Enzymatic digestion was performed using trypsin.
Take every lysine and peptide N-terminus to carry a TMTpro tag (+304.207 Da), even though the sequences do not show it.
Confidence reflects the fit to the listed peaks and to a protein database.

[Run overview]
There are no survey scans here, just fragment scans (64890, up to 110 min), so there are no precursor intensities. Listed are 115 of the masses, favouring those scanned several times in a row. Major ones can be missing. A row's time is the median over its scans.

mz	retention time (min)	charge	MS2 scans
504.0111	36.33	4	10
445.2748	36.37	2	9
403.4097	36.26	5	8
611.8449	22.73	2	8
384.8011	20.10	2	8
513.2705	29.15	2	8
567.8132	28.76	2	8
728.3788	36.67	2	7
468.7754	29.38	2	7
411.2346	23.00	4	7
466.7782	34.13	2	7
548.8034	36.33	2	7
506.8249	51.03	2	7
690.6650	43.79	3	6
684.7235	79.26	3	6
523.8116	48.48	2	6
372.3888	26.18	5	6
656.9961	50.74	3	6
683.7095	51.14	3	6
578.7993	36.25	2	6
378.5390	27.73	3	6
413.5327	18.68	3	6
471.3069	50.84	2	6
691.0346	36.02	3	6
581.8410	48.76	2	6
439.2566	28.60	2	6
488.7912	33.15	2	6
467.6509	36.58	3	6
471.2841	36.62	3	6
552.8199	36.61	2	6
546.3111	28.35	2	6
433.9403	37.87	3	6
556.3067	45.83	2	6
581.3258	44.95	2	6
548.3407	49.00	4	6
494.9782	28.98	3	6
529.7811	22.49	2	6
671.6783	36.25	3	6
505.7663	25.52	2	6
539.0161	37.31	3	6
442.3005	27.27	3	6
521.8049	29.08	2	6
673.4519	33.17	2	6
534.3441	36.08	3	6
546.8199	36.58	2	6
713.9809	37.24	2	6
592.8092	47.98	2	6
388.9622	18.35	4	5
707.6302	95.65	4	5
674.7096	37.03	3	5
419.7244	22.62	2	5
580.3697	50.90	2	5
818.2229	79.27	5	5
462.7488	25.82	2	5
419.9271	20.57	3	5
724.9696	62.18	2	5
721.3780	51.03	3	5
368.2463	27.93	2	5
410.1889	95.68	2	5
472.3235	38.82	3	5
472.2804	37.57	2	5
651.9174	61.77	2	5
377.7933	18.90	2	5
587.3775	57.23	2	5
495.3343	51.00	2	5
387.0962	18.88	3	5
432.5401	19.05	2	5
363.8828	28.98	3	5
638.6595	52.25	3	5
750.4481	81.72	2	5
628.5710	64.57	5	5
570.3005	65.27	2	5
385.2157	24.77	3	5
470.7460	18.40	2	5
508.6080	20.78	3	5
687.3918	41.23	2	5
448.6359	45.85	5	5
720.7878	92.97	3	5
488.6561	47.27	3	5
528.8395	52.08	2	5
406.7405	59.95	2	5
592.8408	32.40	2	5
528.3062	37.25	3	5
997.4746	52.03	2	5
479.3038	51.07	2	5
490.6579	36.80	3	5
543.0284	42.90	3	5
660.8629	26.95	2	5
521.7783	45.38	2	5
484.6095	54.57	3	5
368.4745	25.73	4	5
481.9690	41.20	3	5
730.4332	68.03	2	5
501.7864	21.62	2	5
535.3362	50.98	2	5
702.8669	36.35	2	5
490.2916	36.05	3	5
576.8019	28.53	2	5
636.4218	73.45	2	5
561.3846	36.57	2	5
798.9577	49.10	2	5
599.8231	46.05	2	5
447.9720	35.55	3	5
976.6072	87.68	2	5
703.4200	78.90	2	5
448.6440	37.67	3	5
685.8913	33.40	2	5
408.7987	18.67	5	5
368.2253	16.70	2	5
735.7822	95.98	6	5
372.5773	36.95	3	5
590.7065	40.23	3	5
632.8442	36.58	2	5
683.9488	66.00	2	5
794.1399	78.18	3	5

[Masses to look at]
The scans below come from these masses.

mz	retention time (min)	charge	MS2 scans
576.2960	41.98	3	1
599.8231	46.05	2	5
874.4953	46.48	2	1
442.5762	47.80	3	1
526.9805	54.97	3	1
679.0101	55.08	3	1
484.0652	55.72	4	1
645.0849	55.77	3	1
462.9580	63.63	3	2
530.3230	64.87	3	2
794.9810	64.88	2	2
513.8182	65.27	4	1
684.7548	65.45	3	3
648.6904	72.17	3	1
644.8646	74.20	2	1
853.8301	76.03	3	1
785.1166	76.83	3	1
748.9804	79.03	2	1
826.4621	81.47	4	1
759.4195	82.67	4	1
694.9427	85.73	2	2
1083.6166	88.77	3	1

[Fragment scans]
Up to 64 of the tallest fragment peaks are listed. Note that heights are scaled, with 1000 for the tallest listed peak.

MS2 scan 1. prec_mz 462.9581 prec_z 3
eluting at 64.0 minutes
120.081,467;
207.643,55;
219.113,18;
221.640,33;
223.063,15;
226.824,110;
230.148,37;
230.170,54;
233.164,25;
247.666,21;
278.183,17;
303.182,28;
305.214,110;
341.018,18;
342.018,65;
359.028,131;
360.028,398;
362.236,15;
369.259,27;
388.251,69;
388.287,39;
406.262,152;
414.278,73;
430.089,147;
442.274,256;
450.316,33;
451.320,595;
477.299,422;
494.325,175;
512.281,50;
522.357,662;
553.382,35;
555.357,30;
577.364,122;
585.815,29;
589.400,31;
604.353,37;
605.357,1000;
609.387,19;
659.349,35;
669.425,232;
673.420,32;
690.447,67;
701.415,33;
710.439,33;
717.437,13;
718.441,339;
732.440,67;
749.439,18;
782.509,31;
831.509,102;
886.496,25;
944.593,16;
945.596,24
Peak annotations: y1 = 451.320, y2 = 522.357, y3 = 669.425, y4 = 782.509, b1 = 406.262, b2 = 477.299, b3 = 605.357, b4 = 718.441, b4-NH3 = 701.415, a3 = 577.364, a4 = 690.447, int FA = 219.113, imm(F) = 120.081, intact tag = 305.214
Top hit: TAQLFAK
Conf.: firm, 99%

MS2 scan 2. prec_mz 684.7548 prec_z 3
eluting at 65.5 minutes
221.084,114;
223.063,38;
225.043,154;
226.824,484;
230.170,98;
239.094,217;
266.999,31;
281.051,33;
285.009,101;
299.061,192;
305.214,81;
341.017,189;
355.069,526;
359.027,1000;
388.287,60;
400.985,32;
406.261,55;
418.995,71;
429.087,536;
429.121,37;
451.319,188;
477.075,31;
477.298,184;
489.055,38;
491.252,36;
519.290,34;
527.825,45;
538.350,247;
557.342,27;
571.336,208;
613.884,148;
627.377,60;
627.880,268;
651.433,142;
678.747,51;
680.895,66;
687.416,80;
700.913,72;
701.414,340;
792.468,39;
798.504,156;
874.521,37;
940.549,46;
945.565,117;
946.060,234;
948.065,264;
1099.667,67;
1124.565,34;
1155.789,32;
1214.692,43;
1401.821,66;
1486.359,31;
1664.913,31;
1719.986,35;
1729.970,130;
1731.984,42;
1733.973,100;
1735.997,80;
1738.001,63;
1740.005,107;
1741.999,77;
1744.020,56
Peak annotations: y1 = 451.319, y2 = 538.350, y3 = 651.433, y4 = 798.504, y7 = 1099.667, y8 = 1214.692, b1 = 406.261, b3^2 = 477.298, b4^2 = 527.825, b5^2 = 571.336, b6^2 = 627.880, b7 = 1401.821, b7^2 = 701.414, b9-H2O^2 = 792.468, p-H2O^3 = 678.747, intact tag = 305.214
Top hit: TKDTSLFISK
Conf.: firm, 99%

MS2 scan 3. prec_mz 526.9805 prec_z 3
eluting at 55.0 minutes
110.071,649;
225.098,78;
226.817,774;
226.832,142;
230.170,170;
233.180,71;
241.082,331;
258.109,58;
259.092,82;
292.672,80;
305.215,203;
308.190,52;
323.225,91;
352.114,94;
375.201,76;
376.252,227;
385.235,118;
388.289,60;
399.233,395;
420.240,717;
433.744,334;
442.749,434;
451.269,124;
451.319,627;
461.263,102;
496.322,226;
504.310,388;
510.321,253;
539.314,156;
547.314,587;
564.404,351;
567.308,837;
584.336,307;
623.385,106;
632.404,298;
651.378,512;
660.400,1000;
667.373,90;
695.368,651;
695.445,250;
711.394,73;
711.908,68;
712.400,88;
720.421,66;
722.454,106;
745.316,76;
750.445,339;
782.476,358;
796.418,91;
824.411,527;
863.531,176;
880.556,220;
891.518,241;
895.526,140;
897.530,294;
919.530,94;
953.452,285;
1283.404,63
Peak annotations: y1 = 451.319, y2 = 564.404, y3 = 695.445, y4 = 782.476, y5 = 919.530, b1 = 376.252, b3 = 547.314, b4 = 660.400, b5^2 = 399.233, b6^2 = 442.749, y5-H2O^2 = 451.269, b6-H2O^2 = 433.744, a4 = 632.404, imm(H) = 110.071, intact tag = 305.215
Top hit: ANGLHSMLK
Conf.: firm, 99%

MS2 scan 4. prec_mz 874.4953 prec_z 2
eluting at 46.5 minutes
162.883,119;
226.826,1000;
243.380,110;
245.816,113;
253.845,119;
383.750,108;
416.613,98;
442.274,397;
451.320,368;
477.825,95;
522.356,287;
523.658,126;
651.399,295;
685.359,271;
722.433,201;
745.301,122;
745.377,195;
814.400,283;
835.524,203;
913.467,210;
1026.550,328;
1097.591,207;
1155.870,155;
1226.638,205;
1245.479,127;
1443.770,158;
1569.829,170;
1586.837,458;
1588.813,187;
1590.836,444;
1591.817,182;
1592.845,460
Peak annotations: y1 = 451.320, y2 = 522.356, y3 = 651.399, y4 = 722.433, y5 = 835.524, b1 = 442.274, b3 = 685.359, b4 = 814.400, b5 = 913.467, b6 = 1026.550, b7 = 1097.591, b8 = 1226.638
Top hit: HQDEVLAEAK
Conf.: firm, 99%

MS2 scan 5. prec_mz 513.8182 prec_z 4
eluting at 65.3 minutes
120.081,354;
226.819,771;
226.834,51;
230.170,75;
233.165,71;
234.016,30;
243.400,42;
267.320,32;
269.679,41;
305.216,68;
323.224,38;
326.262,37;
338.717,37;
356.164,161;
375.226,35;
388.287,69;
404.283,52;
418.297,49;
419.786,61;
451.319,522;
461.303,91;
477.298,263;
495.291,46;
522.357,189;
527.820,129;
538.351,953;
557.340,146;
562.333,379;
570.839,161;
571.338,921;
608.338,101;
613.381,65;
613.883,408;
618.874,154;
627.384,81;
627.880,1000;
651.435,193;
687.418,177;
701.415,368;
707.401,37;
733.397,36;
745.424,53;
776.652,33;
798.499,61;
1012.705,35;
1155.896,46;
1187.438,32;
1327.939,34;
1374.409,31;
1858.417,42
The same neutral mass as scan 2, at another charge and at about the same time. Shared peaks include that scan's b4^2, b5^2, b6^2, b7^2, y1, y2, y3 and y4.
Peak annotations: y1 = 451.319, y2 = 538.351, y2^2 = 269.679, y3 = 651.435, y4 = 798.499, b2^2 = 419.786, b3^2 = 477.298, b4^2 = 527.820, b5^2 = 571.338, b6^2 = 627.880, b7^2 = 701.415, b5-H2O^2 = 562.333, b6-H2O^2 = 618.874, imm(F) = 120.081, intact tag = 305.216
Top hit: TKDTSLFISK
Conf.: firm, 99%

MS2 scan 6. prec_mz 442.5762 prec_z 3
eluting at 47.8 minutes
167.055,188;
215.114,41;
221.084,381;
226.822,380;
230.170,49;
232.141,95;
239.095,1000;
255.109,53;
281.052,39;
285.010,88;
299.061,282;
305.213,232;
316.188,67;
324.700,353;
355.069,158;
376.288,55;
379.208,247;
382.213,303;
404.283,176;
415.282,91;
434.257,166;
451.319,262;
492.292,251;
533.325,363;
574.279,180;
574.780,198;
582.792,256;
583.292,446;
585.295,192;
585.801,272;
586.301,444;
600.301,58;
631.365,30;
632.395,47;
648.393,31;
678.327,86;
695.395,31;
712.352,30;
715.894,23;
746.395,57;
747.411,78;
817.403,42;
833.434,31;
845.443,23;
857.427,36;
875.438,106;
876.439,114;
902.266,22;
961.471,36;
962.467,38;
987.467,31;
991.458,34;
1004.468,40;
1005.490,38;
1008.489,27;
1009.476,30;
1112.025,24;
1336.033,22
Peak annotations: y2 = 232.141, y3 = 379.208, y4 = 492.292, y5 = 648.393, y5^2 = 324.700, y6^2 = 382.213, b1 = 434.257, b3 = 678.327, y2-NH3 = 215.114, y5-NH3 = 631.365, y5-NH3^2 = 316.188, y6-NH3 = 746.395, y7-NH3 = 875.438, b4-NH3 = 817.403, intact tag = 305.213, y7-NH3+i = 876.439
Top hit: EEDRLFGR
Conf.: firm, 99%

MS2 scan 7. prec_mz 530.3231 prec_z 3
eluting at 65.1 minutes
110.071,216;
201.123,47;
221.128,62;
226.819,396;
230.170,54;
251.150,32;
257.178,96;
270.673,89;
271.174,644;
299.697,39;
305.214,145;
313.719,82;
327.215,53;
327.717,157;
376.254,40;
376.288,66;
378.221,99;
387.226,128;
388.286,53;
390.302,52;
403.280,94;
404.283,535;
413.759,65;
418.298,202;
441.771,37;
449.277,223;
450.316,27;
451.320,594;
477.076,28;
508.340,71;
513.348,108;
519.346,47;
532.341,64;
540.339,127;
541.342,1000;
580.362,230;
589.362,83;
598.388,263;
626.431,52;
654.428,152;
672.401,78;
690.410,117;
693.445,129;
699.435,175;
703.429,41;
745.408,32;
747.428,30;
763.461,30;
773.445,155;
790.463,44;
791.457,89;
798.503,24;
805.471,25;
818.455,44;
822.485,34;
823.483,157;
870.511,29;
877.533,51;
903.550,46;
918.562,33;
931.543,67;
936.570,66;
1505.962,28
Peak annotations: y1 = 451.320, y2 = 598.388, y2^2 = 299.697, y3 = 699.435, y4 = 798.503, b1 = 418.298, b2 = 532.341, b3 = 589.362, b4 = 690.410, b5 = 791.457, y5-NH3^2 = 441.771, b4-H2O = 672.401, b5-H2O = 773.445, a1 = 390.302, a5 = 763.461, intact tag = 305.214
Top hit: INGTTVTFK
Conf.: firm, 99%

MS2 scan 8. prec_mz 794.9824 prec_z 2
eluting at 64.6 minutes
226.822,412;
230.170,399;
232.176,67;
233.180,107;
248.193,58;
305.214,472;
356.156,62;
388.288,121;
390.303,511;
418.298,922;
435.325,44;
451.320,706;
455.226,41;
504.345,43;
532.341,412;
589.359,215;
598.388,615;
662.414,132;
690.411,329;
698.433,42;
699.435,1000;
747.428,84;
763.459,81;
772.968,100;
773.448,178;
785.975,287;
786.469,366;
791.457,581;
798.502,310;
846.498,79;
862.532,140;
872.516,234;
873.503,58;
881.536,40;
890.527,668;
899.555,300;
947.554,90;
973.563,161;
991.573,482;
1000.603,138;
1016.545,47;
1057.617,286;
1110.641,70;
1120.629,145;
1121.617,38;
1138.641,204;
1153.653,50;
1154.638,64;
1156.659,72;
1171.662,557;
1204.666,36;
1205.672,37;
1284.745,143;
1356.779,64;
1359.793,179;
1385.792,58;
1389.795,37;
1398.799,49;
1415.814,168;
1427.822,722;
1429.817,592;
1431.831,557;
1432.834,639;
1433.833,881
Same neutral mass as scan 7, in a different charge state and at about the same time. Shared peaks include that scan's b2, b3, b4, b5, y1, y2, y3 and y4.
Peak annotations: y1 = 451.320, y2 = 598.388, y3 = 699.435, y4 = 798.502, y5 = 899.555, y6 = 1000.603, y7 = 1057.617, y8 = 1171.662, b1 = 418.298, b2 = 532.341, b3 = 589.359, b4 = 690.411, b5 = 791.457, b6 = 890.527, b7 = 991.573, b8 = 1138.641, y5-H2O = 881.536, y8-H2O = 1153.653, y8-NH3 = 1154.638, b5-H2O = 773.448, b6-H2O = 872.516, b6-NH3 = 873.503, b7-H2O = 973.563, b8-H2O = 1120.629, b8-NH3 = 1121.617, a1 = 390.303, a2 = 504.345, a4 = 662.414, a5 = 763.459, a6 = 862.532, a8 = 1110.641, p-H2O^2 = 785.975, p-NH3^2 = 786.469, intact tag = 305.214
Top hit: INGTTVTFK
Conf.: firm, 99%

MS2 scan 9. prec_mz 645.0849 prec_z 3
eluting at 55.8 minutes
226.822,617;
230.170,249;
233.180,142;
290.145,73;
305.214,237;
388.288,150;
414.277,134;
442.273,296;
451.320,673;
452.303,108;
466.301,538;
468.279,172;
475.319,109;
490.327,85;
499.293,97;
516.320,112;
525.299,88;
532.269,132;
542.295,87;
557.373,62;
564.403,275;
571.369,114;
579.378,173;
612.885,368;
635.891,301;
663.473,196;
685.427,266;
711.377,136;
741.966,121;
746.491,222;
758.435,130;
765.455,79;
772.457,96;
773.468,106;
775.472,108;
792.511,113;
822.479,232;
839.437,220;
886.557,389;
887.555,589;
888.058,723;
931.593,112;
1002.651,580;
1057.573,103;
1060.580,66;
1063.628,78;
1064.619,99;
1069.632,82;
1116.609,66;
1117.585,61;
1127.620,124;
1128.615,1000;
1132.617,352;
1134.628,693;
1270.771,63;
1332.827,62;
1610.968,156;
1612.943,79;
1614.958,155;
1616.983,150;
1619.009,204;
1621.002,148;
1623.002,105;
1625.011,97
Peak annotations: y1 = 451.320, y2 = 564.403, y3 = 663.473, y4 = 792.511, y6 = 1002.651, y8^2 = 746.491, b1 = 442.273, b2 = 499.293, b3 = 931.593, b3^2 = 466.301, b5^2 = 571.369, b6 = 1270.771, b6^2 = 635.891, b7^2 = 685.427, b8^2 = 741.966, a1 = 414.277, intact tag = 305.214
Top hit: HGKPLEVLK
Conf.: firm, 99%

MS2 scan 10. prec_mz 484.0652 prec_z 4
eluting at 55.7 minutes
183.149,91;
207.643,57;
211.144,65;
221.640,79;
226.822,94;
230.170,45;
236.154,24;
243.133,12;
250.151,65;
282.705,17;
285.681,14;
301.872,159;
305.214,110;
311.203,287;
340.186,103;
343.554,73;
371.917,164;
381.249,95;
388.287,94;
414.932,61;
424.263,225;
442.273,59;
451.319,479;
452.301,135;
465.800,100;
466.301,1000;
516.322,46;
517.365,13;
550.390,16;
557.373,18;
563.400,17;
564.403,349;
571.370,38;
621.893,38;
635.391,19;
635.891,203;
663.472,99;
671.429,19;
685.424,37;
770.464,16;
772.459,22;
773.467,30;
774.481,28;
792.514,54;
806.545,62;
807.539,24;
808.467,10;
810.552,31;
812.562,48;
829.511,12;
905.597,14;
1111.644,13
Same neutral mass as scan 9, in a different charge state and at about the same time. Recurring here: that scan's b3^2, b5^2, b6^2, b7^2, y1, y2, y3 and y4.
Peak annotations: y1 = 451.319, y2 = 564.403, y2^2 = 282.705, y3 = 663.472, y4 = 792.514, y5 = 905.597, b1 = 442.273, b1^2 = 221.640, b2^2 = 250.151, b3^2 = 466.301, b3^3 = 311.203, b4^3 = 343.554, b5^2 = 571.370, b5^3 = 381.249, b6^2 = 635.891, b6^3 = 424.263, b7^2 = 685.424, int PL-CO = 183.149, int PL = 211.144, int LE = 243.133, int PLE = 340.186, intact tag = 305.214
Top hit: HGKPLEVLK
Conf.: firm, 99%

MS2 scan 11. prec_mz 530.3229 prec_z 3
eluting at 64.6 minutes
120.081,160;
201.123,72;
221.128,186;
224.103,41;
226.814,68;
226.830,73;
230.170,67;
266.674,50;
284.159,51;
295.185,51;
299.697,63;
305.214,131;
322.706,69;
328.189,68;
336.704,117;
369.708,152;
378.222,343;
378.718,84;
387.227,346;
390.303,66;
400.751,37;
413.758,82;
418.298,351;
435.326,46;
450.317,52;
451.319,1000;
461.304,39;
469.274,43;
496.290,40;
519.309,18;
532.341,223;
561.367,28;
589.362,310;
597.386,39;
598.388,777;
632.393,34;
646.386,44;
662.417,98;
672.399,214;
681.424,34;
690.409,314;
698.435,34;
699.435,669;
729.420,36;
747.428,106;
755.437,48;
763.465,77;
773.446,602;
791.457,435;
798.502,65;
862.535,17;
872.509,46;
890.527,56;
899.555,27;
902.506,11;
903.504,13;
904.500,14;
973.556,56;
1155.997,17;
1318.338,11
The same precursor as scan 7 and at about the same time. The peaks in common include that scan's b3, b4, b5, y1, y2, y2^2, y3 and y4.
Peak annotations: y1 = 451.319, y2 = 598.388, y2^2 = 299.697, y3 = 699.435, y4 = 798.502, y5 = 899.555, b1 = 418.298, b2 = 532.341, b3 = 589.362, b4 = 690.409, b5 = 791.457, b6 = 890.527, y3-H2O = 681.424, b4-H2O = 672.399, b5-H2O = 773.446, b6-H2O = 872.509, b7-H2O = 973.556, a1 = 390.303, a3 = 561.367, a4 = 662.417, a5 = 763.465, a6 = 862.535, int TV = 201.123, imm(F) = 120.081, intact tag = 305.214
Top hit: INGTTVTFK
Conf.: firm, 99%

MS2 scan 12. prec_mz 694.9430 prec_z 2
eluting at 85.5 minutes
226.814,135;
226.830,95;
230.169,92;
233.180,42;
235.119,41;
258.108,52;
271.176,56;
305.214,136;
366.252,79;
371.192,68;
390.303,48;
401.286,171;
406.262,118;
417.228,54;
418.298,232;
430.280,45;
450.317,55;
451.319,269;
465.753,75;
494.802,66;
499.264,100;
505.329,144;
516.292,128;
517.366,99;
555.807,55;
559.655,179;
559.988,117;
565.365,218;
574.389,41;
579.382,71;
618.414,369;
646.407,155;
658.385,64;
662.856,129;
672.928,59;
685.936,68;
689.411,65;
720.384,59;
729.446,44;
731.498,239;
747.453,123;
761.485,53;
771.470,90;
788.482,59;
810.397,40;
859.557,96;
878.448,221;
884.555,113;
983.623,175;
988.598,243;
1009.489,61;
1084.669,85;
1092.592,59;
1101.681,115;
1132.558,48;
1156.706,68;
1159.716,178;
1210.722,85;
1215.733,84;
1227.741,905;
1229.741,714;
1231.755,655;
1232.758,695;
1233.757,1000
Peak annotations: y3 = 401.286, y5 = 658.385, y6 = 771.470, y7 = 884.555, y8 = 983.623, b1 = 406.262, b2 = 505.329, b3 = 618.414, b4 = 731.498, b5 = 859.557, b6 = 988.598, b7 = 1101.681, y2-NH3 = 271.176, p-H2O^2 = 685.936, int IQE = 371.192, intact tag = 305.214
Top hit: TVLIQELIR
Conf.: firm, 99%

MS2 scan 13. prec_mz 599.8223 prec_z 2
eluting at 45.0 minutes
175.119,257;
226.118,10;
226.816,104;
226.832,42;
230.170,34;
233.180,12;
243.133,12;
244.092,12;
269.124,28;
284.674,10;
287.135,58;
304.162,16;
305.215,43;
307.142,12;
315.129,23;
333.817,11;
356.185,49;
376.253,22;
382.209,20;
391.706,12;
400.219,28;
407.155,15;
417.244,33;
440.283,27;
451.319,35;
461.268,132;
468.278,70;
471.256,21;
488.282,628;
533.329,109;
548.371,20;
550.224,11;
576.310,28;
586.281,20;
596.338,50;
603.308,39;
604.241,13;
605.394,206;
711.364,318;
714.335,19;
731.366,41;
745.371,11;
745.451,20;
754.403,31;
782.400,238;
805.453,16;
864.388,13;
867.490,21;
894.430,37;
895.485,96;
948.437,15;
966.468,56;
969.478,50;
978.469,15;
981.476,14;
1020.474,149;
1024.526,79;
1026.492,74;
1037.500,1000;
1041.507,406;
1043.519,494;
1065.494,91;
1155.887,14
Peak annotations: y1 = 175.119, y2 = 304.162, y3 = 417.244, y4 = 488.282, y5 = 603.308, y6 = 731.366, b1 = 468.278, b2 = 596.338, b3 = 711.364, b4 = 782.400, b5 = 895.485, b6 = 1024.526, y2-NH3 = 287.135, y3-NH3 = 400.219, y4-NH3 = 471.256, y5-NH3 = 586.281, y6-NH3 = 714.335, a1 = 440.283, a4 = 754.403, a5 = 867.490, int QDA = 315.129, intact tag = 305.215
Top hit: YQDALER
Conf.: firm, 99%

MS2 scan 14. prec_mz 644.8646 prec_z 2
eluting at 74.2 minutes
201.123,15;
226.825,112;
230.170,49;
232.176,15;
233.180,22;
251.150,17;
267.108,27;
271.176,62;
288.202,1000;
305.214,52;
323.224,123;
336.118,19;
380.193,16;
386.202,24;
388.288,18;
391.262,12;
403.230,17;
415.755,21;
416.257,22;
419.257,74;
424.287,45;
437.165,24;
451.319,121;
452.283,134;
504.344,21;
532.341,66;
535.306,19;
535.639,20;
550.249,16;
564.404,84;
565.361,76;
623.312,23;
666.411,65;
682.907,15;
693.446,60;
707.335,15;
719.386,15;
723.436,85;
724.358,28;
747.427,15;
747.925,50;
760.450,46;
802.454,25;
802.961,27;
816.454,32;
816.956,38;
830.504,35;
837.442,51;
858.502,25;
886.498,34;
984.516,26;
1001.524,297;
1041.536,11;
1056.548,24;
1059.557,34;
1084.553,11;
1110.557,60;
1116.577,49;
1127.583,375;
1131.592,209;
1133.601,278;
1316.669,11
Peak annotations: y2 = 288.202, y3 = 403.230, y5 = 623.312, y6 = 724.358, y7 = 837.442, b1 = 452.283, b2 = 565.361, b3 = 666.411, b4 = 723.436, b5 = 886.498, b6 = 1001.524, y2-NH3 = 271.176, y3-NH3 = 386.202, y6-NH3 = 707.335, a1 = 424.287, a5 = 858.502, int GYD = 336.118, int TGYD = 437.165, intact tag = 305.214
Top hit: FLTGYDLR
Conf.: firm, 99%

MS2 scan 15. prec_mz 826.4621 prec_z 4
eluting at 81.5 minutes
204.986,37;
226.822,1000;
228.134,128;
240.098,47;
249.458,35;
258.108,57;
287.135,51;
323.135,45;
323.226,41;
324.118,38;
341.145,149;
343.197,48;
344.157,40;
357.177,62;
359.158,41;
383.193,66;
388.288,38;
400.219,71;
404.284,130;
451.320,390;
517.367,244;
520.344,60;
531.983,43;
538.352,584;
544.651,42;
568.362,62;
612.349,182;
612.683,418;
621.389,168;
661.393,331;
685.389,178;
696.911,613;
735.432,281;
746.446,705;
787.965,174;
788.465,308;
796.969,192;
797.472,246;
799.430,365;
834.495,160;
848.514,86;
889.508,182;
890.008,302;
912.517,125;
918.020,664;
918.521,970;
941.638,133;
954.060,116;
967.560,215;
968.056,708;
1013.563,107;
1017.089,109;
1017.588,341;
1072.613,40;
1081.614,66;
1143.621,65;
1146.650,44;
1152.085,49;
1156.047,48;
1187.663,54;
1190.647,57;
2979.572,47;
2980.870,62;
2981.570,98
Peak annotations: y1 = 451.320, y2 = 538.352, y3 = 685.389, y3^2 = 343.197, y4 = 799.430, y4^2 = 400.219, y5 = 912.517, y6 = 1013.563, b1 = 404.284, b2 = 517.367, b6 = 941.638, b8^2 = 568.362, b10^2 = 661.393, b11^2 = 696.911, b12^2 = 746.446, b13^2 = 796.969, b15^2 = 889.508, b16^2 = 918.020, b17^2 = 967.560, b18^2 = 1017.089, y2-H2O = 520.344, y3-CH4SO = 621.389, y4-CH4SO = 735.432, y5-CH4SO = 848.514, b13-H2O^2 = 787.965, b19-NH3^2 = 1072.613, int VQ = 228.134, int QE-H2O = 240.098, int QE = 258.108, int TGQ = 287.135, int QET-H2O = 341.145, int TGQG = 344.157, int VQE = 357.177, int QET = 359.158, b13-H2O^2+i = 788.465, b13^2+i = 797.472, b15^2+i = 890.008, b16^2+i = 918.521
Top hit: VLPITIHGDAAVTGQGVVQETLNM(ox)SK
Conf.: firm, 99%

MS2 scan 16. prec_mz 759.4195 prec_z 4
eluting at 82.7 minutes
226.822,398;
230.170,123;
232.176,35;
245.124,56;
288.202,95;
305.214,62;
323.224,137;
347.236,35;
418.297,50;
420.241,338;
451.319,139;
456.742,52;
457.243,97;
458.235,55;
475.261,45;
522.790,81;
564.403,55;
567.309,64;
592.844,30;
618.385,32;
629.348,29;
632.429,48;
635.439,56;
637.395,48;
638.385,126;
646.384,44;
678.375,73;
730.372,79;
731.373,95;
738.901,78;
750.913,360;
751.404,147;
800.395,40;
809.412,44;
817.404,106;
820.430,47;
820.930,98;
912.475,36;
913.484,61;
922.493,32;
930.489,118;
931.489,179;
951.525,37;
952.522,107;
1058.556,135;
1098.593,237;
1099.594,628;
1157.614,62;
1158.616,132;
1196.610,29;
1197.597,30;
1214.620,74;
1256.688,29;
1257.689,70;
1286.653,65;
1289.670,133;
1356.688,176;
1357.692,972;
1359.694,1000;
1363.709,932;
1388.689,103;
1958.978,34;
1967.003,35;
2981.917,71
Peak annotations: no assignments
Top hit: no peptide assigned

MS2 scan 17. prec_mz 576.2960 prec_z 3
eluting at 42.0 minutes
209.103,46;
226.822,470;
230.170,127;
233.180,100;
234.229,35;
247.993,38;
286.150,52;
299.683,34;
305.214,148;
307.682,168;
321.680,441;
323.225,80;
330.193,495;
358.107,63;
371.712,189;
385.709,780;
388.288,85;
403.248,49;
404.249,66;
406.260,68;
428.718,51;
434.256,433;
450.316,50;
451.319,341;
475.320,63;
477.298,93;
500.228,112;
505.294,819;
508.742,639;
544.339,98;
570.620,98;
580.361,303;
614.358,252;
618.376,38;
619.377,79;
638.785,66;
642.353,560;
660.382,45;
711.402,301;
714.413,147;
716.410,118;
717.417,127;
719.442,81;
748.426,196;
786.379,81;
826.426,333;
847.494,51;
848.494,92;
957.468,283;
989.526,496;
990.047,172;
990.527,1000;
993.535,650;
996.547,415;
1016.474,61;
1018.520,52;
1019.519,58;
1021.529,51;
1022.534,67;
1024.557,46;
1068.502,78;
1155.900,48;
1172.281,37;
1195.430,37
Peak annotations: y1 = 451.319, y2 = 580.361, y3 = 711.402, y4 = 826.426, y5 = 957.468, b1 = 434.256, b2 = 505.294, b3 = 642.353, b3^2 = 321.680, b4^2 = 385.709, b6 = 1016.474, b6^2 = 508.742, b8^2 = 638.785, y6-NH3 = 1068.502, b6-NH3^2 = 500.228, a1 = 406.260, a2 = 477.298, a3 = 614.358, p-NH3^3 = 570.620, int AH = 209.103, intact tag = 305.214
Top hit: EAHQMDMEK
Conf.: firm, 99%

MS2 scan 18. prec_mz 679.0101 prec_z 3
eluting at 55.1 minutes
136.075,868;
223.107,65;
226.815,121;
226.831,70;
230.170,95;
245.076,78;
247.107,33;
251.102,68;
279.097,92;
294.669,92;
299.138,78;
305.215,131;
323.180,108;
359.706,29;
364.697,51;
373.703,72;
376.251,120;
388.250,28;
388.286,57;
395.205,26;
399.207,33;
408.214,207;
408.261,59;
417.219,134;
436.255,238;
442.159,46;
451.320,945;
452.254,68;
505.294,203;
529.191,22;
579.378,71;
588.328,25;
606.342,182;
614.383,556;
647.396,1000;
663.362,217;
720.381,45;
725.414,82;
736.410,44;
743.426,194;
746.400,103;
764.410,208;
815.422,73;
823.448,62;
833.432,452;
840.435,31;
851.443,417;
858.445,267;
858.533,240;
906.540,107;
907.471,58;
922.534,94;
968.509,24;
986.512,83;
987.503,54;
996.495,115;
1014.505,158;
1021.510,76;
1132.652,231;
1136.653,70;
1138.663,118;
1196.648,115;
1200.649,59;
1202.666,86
Peak annotations: y1 = 451.320, y2 = 614.383, y3 = 743.426, y4 = 858.445, y5 = 1021.510, b1 = 376.251, b2 = 505.294, b3 = 606.342, b4 = 663.362, b5 = 764.410, b6 = 851.443, b7 = 1014.505, y3-H2O = 725.414, y4-H2O = 840.435, b3-H2O = 588.328, b5-H2O = 746.400, b6-H2O = 833.432, b7-H2O = 996.495, a6 = 823.448, a7 = 986.512, int SY-CO = 223.107, int DE = 245.076, int SY = 251.102, int YD = 279.097, int YYD = 442.159, int SYYD = 529.191, imm(Y) = 136.075, intact tag = 305.215
Top hit: AETGTSYYDEYK
Conf.: firm, 99%

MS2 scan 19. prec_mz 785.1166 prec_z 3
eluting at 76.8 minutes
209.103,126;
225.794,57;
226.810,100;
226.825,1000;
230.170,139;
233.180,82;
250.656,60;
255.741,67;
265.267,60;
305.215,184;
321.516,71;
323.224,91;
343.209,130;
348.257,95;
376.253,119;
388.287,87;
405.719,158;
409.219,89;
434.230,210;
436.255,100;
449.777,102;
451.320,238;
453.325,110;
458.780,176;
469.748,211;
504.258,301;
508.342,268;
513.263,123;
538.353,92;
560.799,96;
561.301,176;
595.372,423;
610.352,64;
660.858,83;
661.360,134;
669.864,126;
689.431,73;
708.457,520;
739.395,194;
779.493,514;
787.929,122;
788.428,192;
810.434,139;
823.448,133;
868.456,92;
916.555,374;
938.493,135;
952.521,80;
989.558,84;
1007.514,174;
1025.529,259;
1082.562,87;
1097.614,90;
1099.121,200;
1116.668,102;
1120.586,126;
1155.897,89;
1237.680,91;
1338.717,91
Peak annotations: y1 = 451.320, y2 = 508.342, y3 = 595.372, y4 = 708.457, y5 = 779.493, y6 = 916.555, y6^2 = 458.780, y8 = 1116.668, y17^2 = 989.558, b1 = 376.253, b3 = 610.352, b4 = 739.395, b5 = 810.434, b7 = 938.493, b8 = 1025.529, b10 = 1237.680, b11 = 1338.717, b13^2 = 787.929, b14^2 = 823.448, y6-H2O^2 = 449.777, b8-H2O = 1007.514, b9-H2O = 1120.586, a1 = 348.257, int HA = 209.103, int TVHA = 409.219, intact tag = 305.215, b13^2+i = 788.428
Top hit: ASFEAGASLVTVHALSGK
Conf.: firm, 99%

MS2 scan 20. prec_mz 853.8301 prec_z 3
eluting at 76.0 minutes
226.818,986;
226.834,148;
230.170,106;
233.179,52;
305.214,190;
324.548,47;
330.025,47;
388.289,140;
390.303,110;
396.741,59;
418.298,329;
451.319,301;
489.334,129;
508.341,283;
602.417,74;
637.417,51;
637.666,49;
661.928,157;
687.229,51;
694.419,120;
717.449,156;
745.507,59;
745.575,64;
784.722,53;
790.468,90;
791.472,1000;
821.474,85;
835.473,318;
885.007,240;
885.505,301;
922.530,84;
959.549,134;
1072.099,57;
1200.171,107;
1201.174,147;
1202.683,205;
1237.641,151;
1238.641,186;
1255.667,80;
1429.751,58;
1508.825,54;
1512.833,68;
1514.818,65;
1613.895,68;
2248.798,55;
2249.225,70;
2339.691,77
Peak annotations: y1 = 451.319, y2 = 508.341, y3 = 694.419, y4 = 791.472, y6^2 = 661.928, b1 = 418.298, b2 = 489.334, b3 = 602.417, b4 = 717.449, b6 = 959.549, b8 = 1237.641, b9^2 = 835.473, b10^2 = 885.007, a1 = 390.303, intact tag = 305.214, b10^2+i = 885.505, b8+i = 1238.641
Top hit: IALDNQYDKVPWGK
Conf.: firm, 99%

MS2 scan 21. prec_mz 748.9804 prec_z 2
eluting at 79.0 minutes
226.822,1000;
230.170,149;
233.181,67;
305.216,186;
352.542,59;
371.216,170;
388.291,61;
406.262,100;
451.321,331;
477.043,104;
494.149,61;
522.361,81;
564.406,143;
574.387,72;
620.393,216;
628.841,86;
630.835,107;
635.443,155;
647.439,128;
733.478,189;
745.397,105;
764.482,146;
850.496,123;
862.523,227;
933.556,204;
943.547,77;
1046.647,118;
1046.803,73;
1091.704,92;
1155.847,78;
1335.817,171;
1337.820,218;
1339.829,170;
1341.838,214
Peak annotations: y1 = 451.321, y2 = 564.406, y3 = 635.443, y4 = 764.482, y7 = 1091.704, b1 = 406.262, b3 = 620.393, b4 = 733.478, b5 = 862.523, b6 = 933.556, b7 = 1046.647, intact tag = 305.216
Top hit: TTLIEALK
Conf.: firm, 99%

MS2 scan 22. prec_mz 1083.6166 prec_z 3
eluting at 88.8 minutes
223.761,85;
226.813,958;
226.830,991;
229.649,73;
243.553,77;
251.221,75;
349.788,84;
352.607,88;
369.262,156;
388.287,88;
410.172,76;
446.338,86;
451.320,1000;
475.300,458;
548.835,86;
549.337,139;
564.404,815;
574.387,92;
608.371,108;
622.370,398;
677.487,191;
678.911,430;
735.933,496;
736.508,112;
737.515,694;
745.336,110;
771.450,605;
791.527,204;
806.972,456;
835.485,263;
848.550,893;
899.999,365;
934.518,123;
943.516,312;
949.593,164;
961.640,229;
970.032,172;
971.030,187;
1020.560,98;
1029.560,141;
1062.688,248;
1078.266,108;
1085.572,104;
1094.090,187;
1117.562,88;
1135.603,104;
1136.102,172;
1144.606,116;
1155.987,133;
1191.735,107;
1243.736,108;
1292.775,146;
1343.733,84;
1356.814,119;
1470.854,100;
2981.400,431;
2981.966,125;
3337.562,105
Peak annotations: y1 = 451.320, y2 = 564.404, y3 = 677.487, y4 = 791.527, y5 = 848.550, y6 = 961.640, y7 = 1062.688, y8 = 1191.735, y9 = 1292.775, b1 = 737.515, b1^2 = 369.262, b3 = 949.593, b3^2 = 475.300, b4^2 = 548.835, b5 = 1243.736, b5^2 = 622.370, b6 = 1356.814, b6^2 = 678.911, b7 = 1470.854, b7^2 = 735.933, b8^2 = 771.450, b9^2 = 806.972, b10^2 = 835.485, b11^2 = 899.999, b12^2 = 943.516, b14^2 = 1029.560, b15^2 = 1094.090, b16^2 = 1144.606, b12-H2O^2 = 934.518, b13-H2O^2 = 970.032, b14-H2O^2 = 1020.560, b15-NH3^2 = 1085.572, b16-H2O^2 = 1135.603, b16-NH3^2 = 1136.102, int DFF = 410.172
Top hit: KPDFFLNAAGESATETIGNIIK
Conf.: firm, 99%

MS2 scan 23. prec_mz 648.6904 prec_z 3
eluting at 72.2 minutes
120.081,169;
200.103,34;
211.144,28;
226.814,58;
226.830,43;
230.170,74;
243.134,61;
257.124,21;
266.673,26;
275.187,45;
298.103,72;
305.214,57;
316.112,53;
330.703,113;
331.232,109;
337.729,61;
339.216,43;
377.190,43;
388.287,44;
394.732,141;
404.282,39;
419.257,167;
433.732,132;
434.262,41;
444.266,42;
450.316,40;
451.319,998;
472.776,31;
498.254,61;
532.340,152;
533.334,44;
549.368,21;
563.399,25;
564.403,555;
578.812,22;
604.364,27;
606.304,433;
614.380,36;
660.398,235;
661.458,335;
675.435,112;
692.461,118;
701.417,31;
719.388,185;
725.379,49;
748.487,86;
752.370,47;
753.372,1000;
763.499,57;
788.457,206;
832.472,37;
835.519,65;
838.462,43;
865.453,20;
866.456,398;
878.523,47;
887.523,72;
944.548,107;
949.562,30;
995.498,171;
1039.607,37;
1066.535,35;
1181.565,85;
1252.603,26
Peak annotations: y1 = 451.319, y2 = 564.403, y3 = 692.461, y4 = 763.499, y5 = 878.523, y6 = 949.562, b3 = 606.304, b4 = 753.372, b5 = 866.456, b6 = 995.498, b7 = 1066.535, b8 = 1181.565, b9 = 1252.603, y3-NH3 = 675.435, a4 = 725.379, a5 = 838.462, int AQ = 200.103, int LE = 243.134, int EAD-H2O = 298.103, int EAD = 316.112, imm(F) = 120.081, intact tag = 305.214
Top hit: EGDFLEADAQLK
Conf.: firm, 99%

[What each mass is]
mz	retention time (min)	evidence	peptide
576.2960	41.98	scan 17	EAHQMDMEK
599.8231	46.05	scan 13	YQDALER
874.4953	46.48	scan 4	HQDEVLAEAK
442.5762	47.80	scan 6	EEDRLFGR
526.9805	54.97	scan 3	ANGLHSMLK
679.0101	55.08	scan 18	AETGTSYYDEYK
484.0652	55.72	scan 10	HGKPLEVLK
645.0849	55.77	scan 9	HGKPLEVLK
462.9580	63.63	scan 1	TAQLFAK
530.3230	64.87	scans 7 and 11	INGTTVTFK
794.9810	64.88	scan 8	INGTTVTFK
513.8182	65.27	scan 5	TKDTSLFISK
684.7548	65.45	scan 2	TKDTSLFISK
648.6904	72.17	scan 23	EGDFLEADAQLK
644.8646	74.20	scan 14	FLTGYDLR
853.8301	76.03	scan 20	IALDNQYDKVPWGK
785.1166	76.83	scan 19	ASFEAGASLVTVHALSGK
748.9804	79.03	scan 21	TTLIEALK
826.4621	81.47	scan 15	VLPITIHGDAAVTGQGVVQETLNM(ox)SK
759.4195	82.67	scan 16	unknown
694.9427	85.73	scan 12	TVLIQELIR
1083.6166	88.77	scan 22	KPDFFLNAAGESATETIGNIIK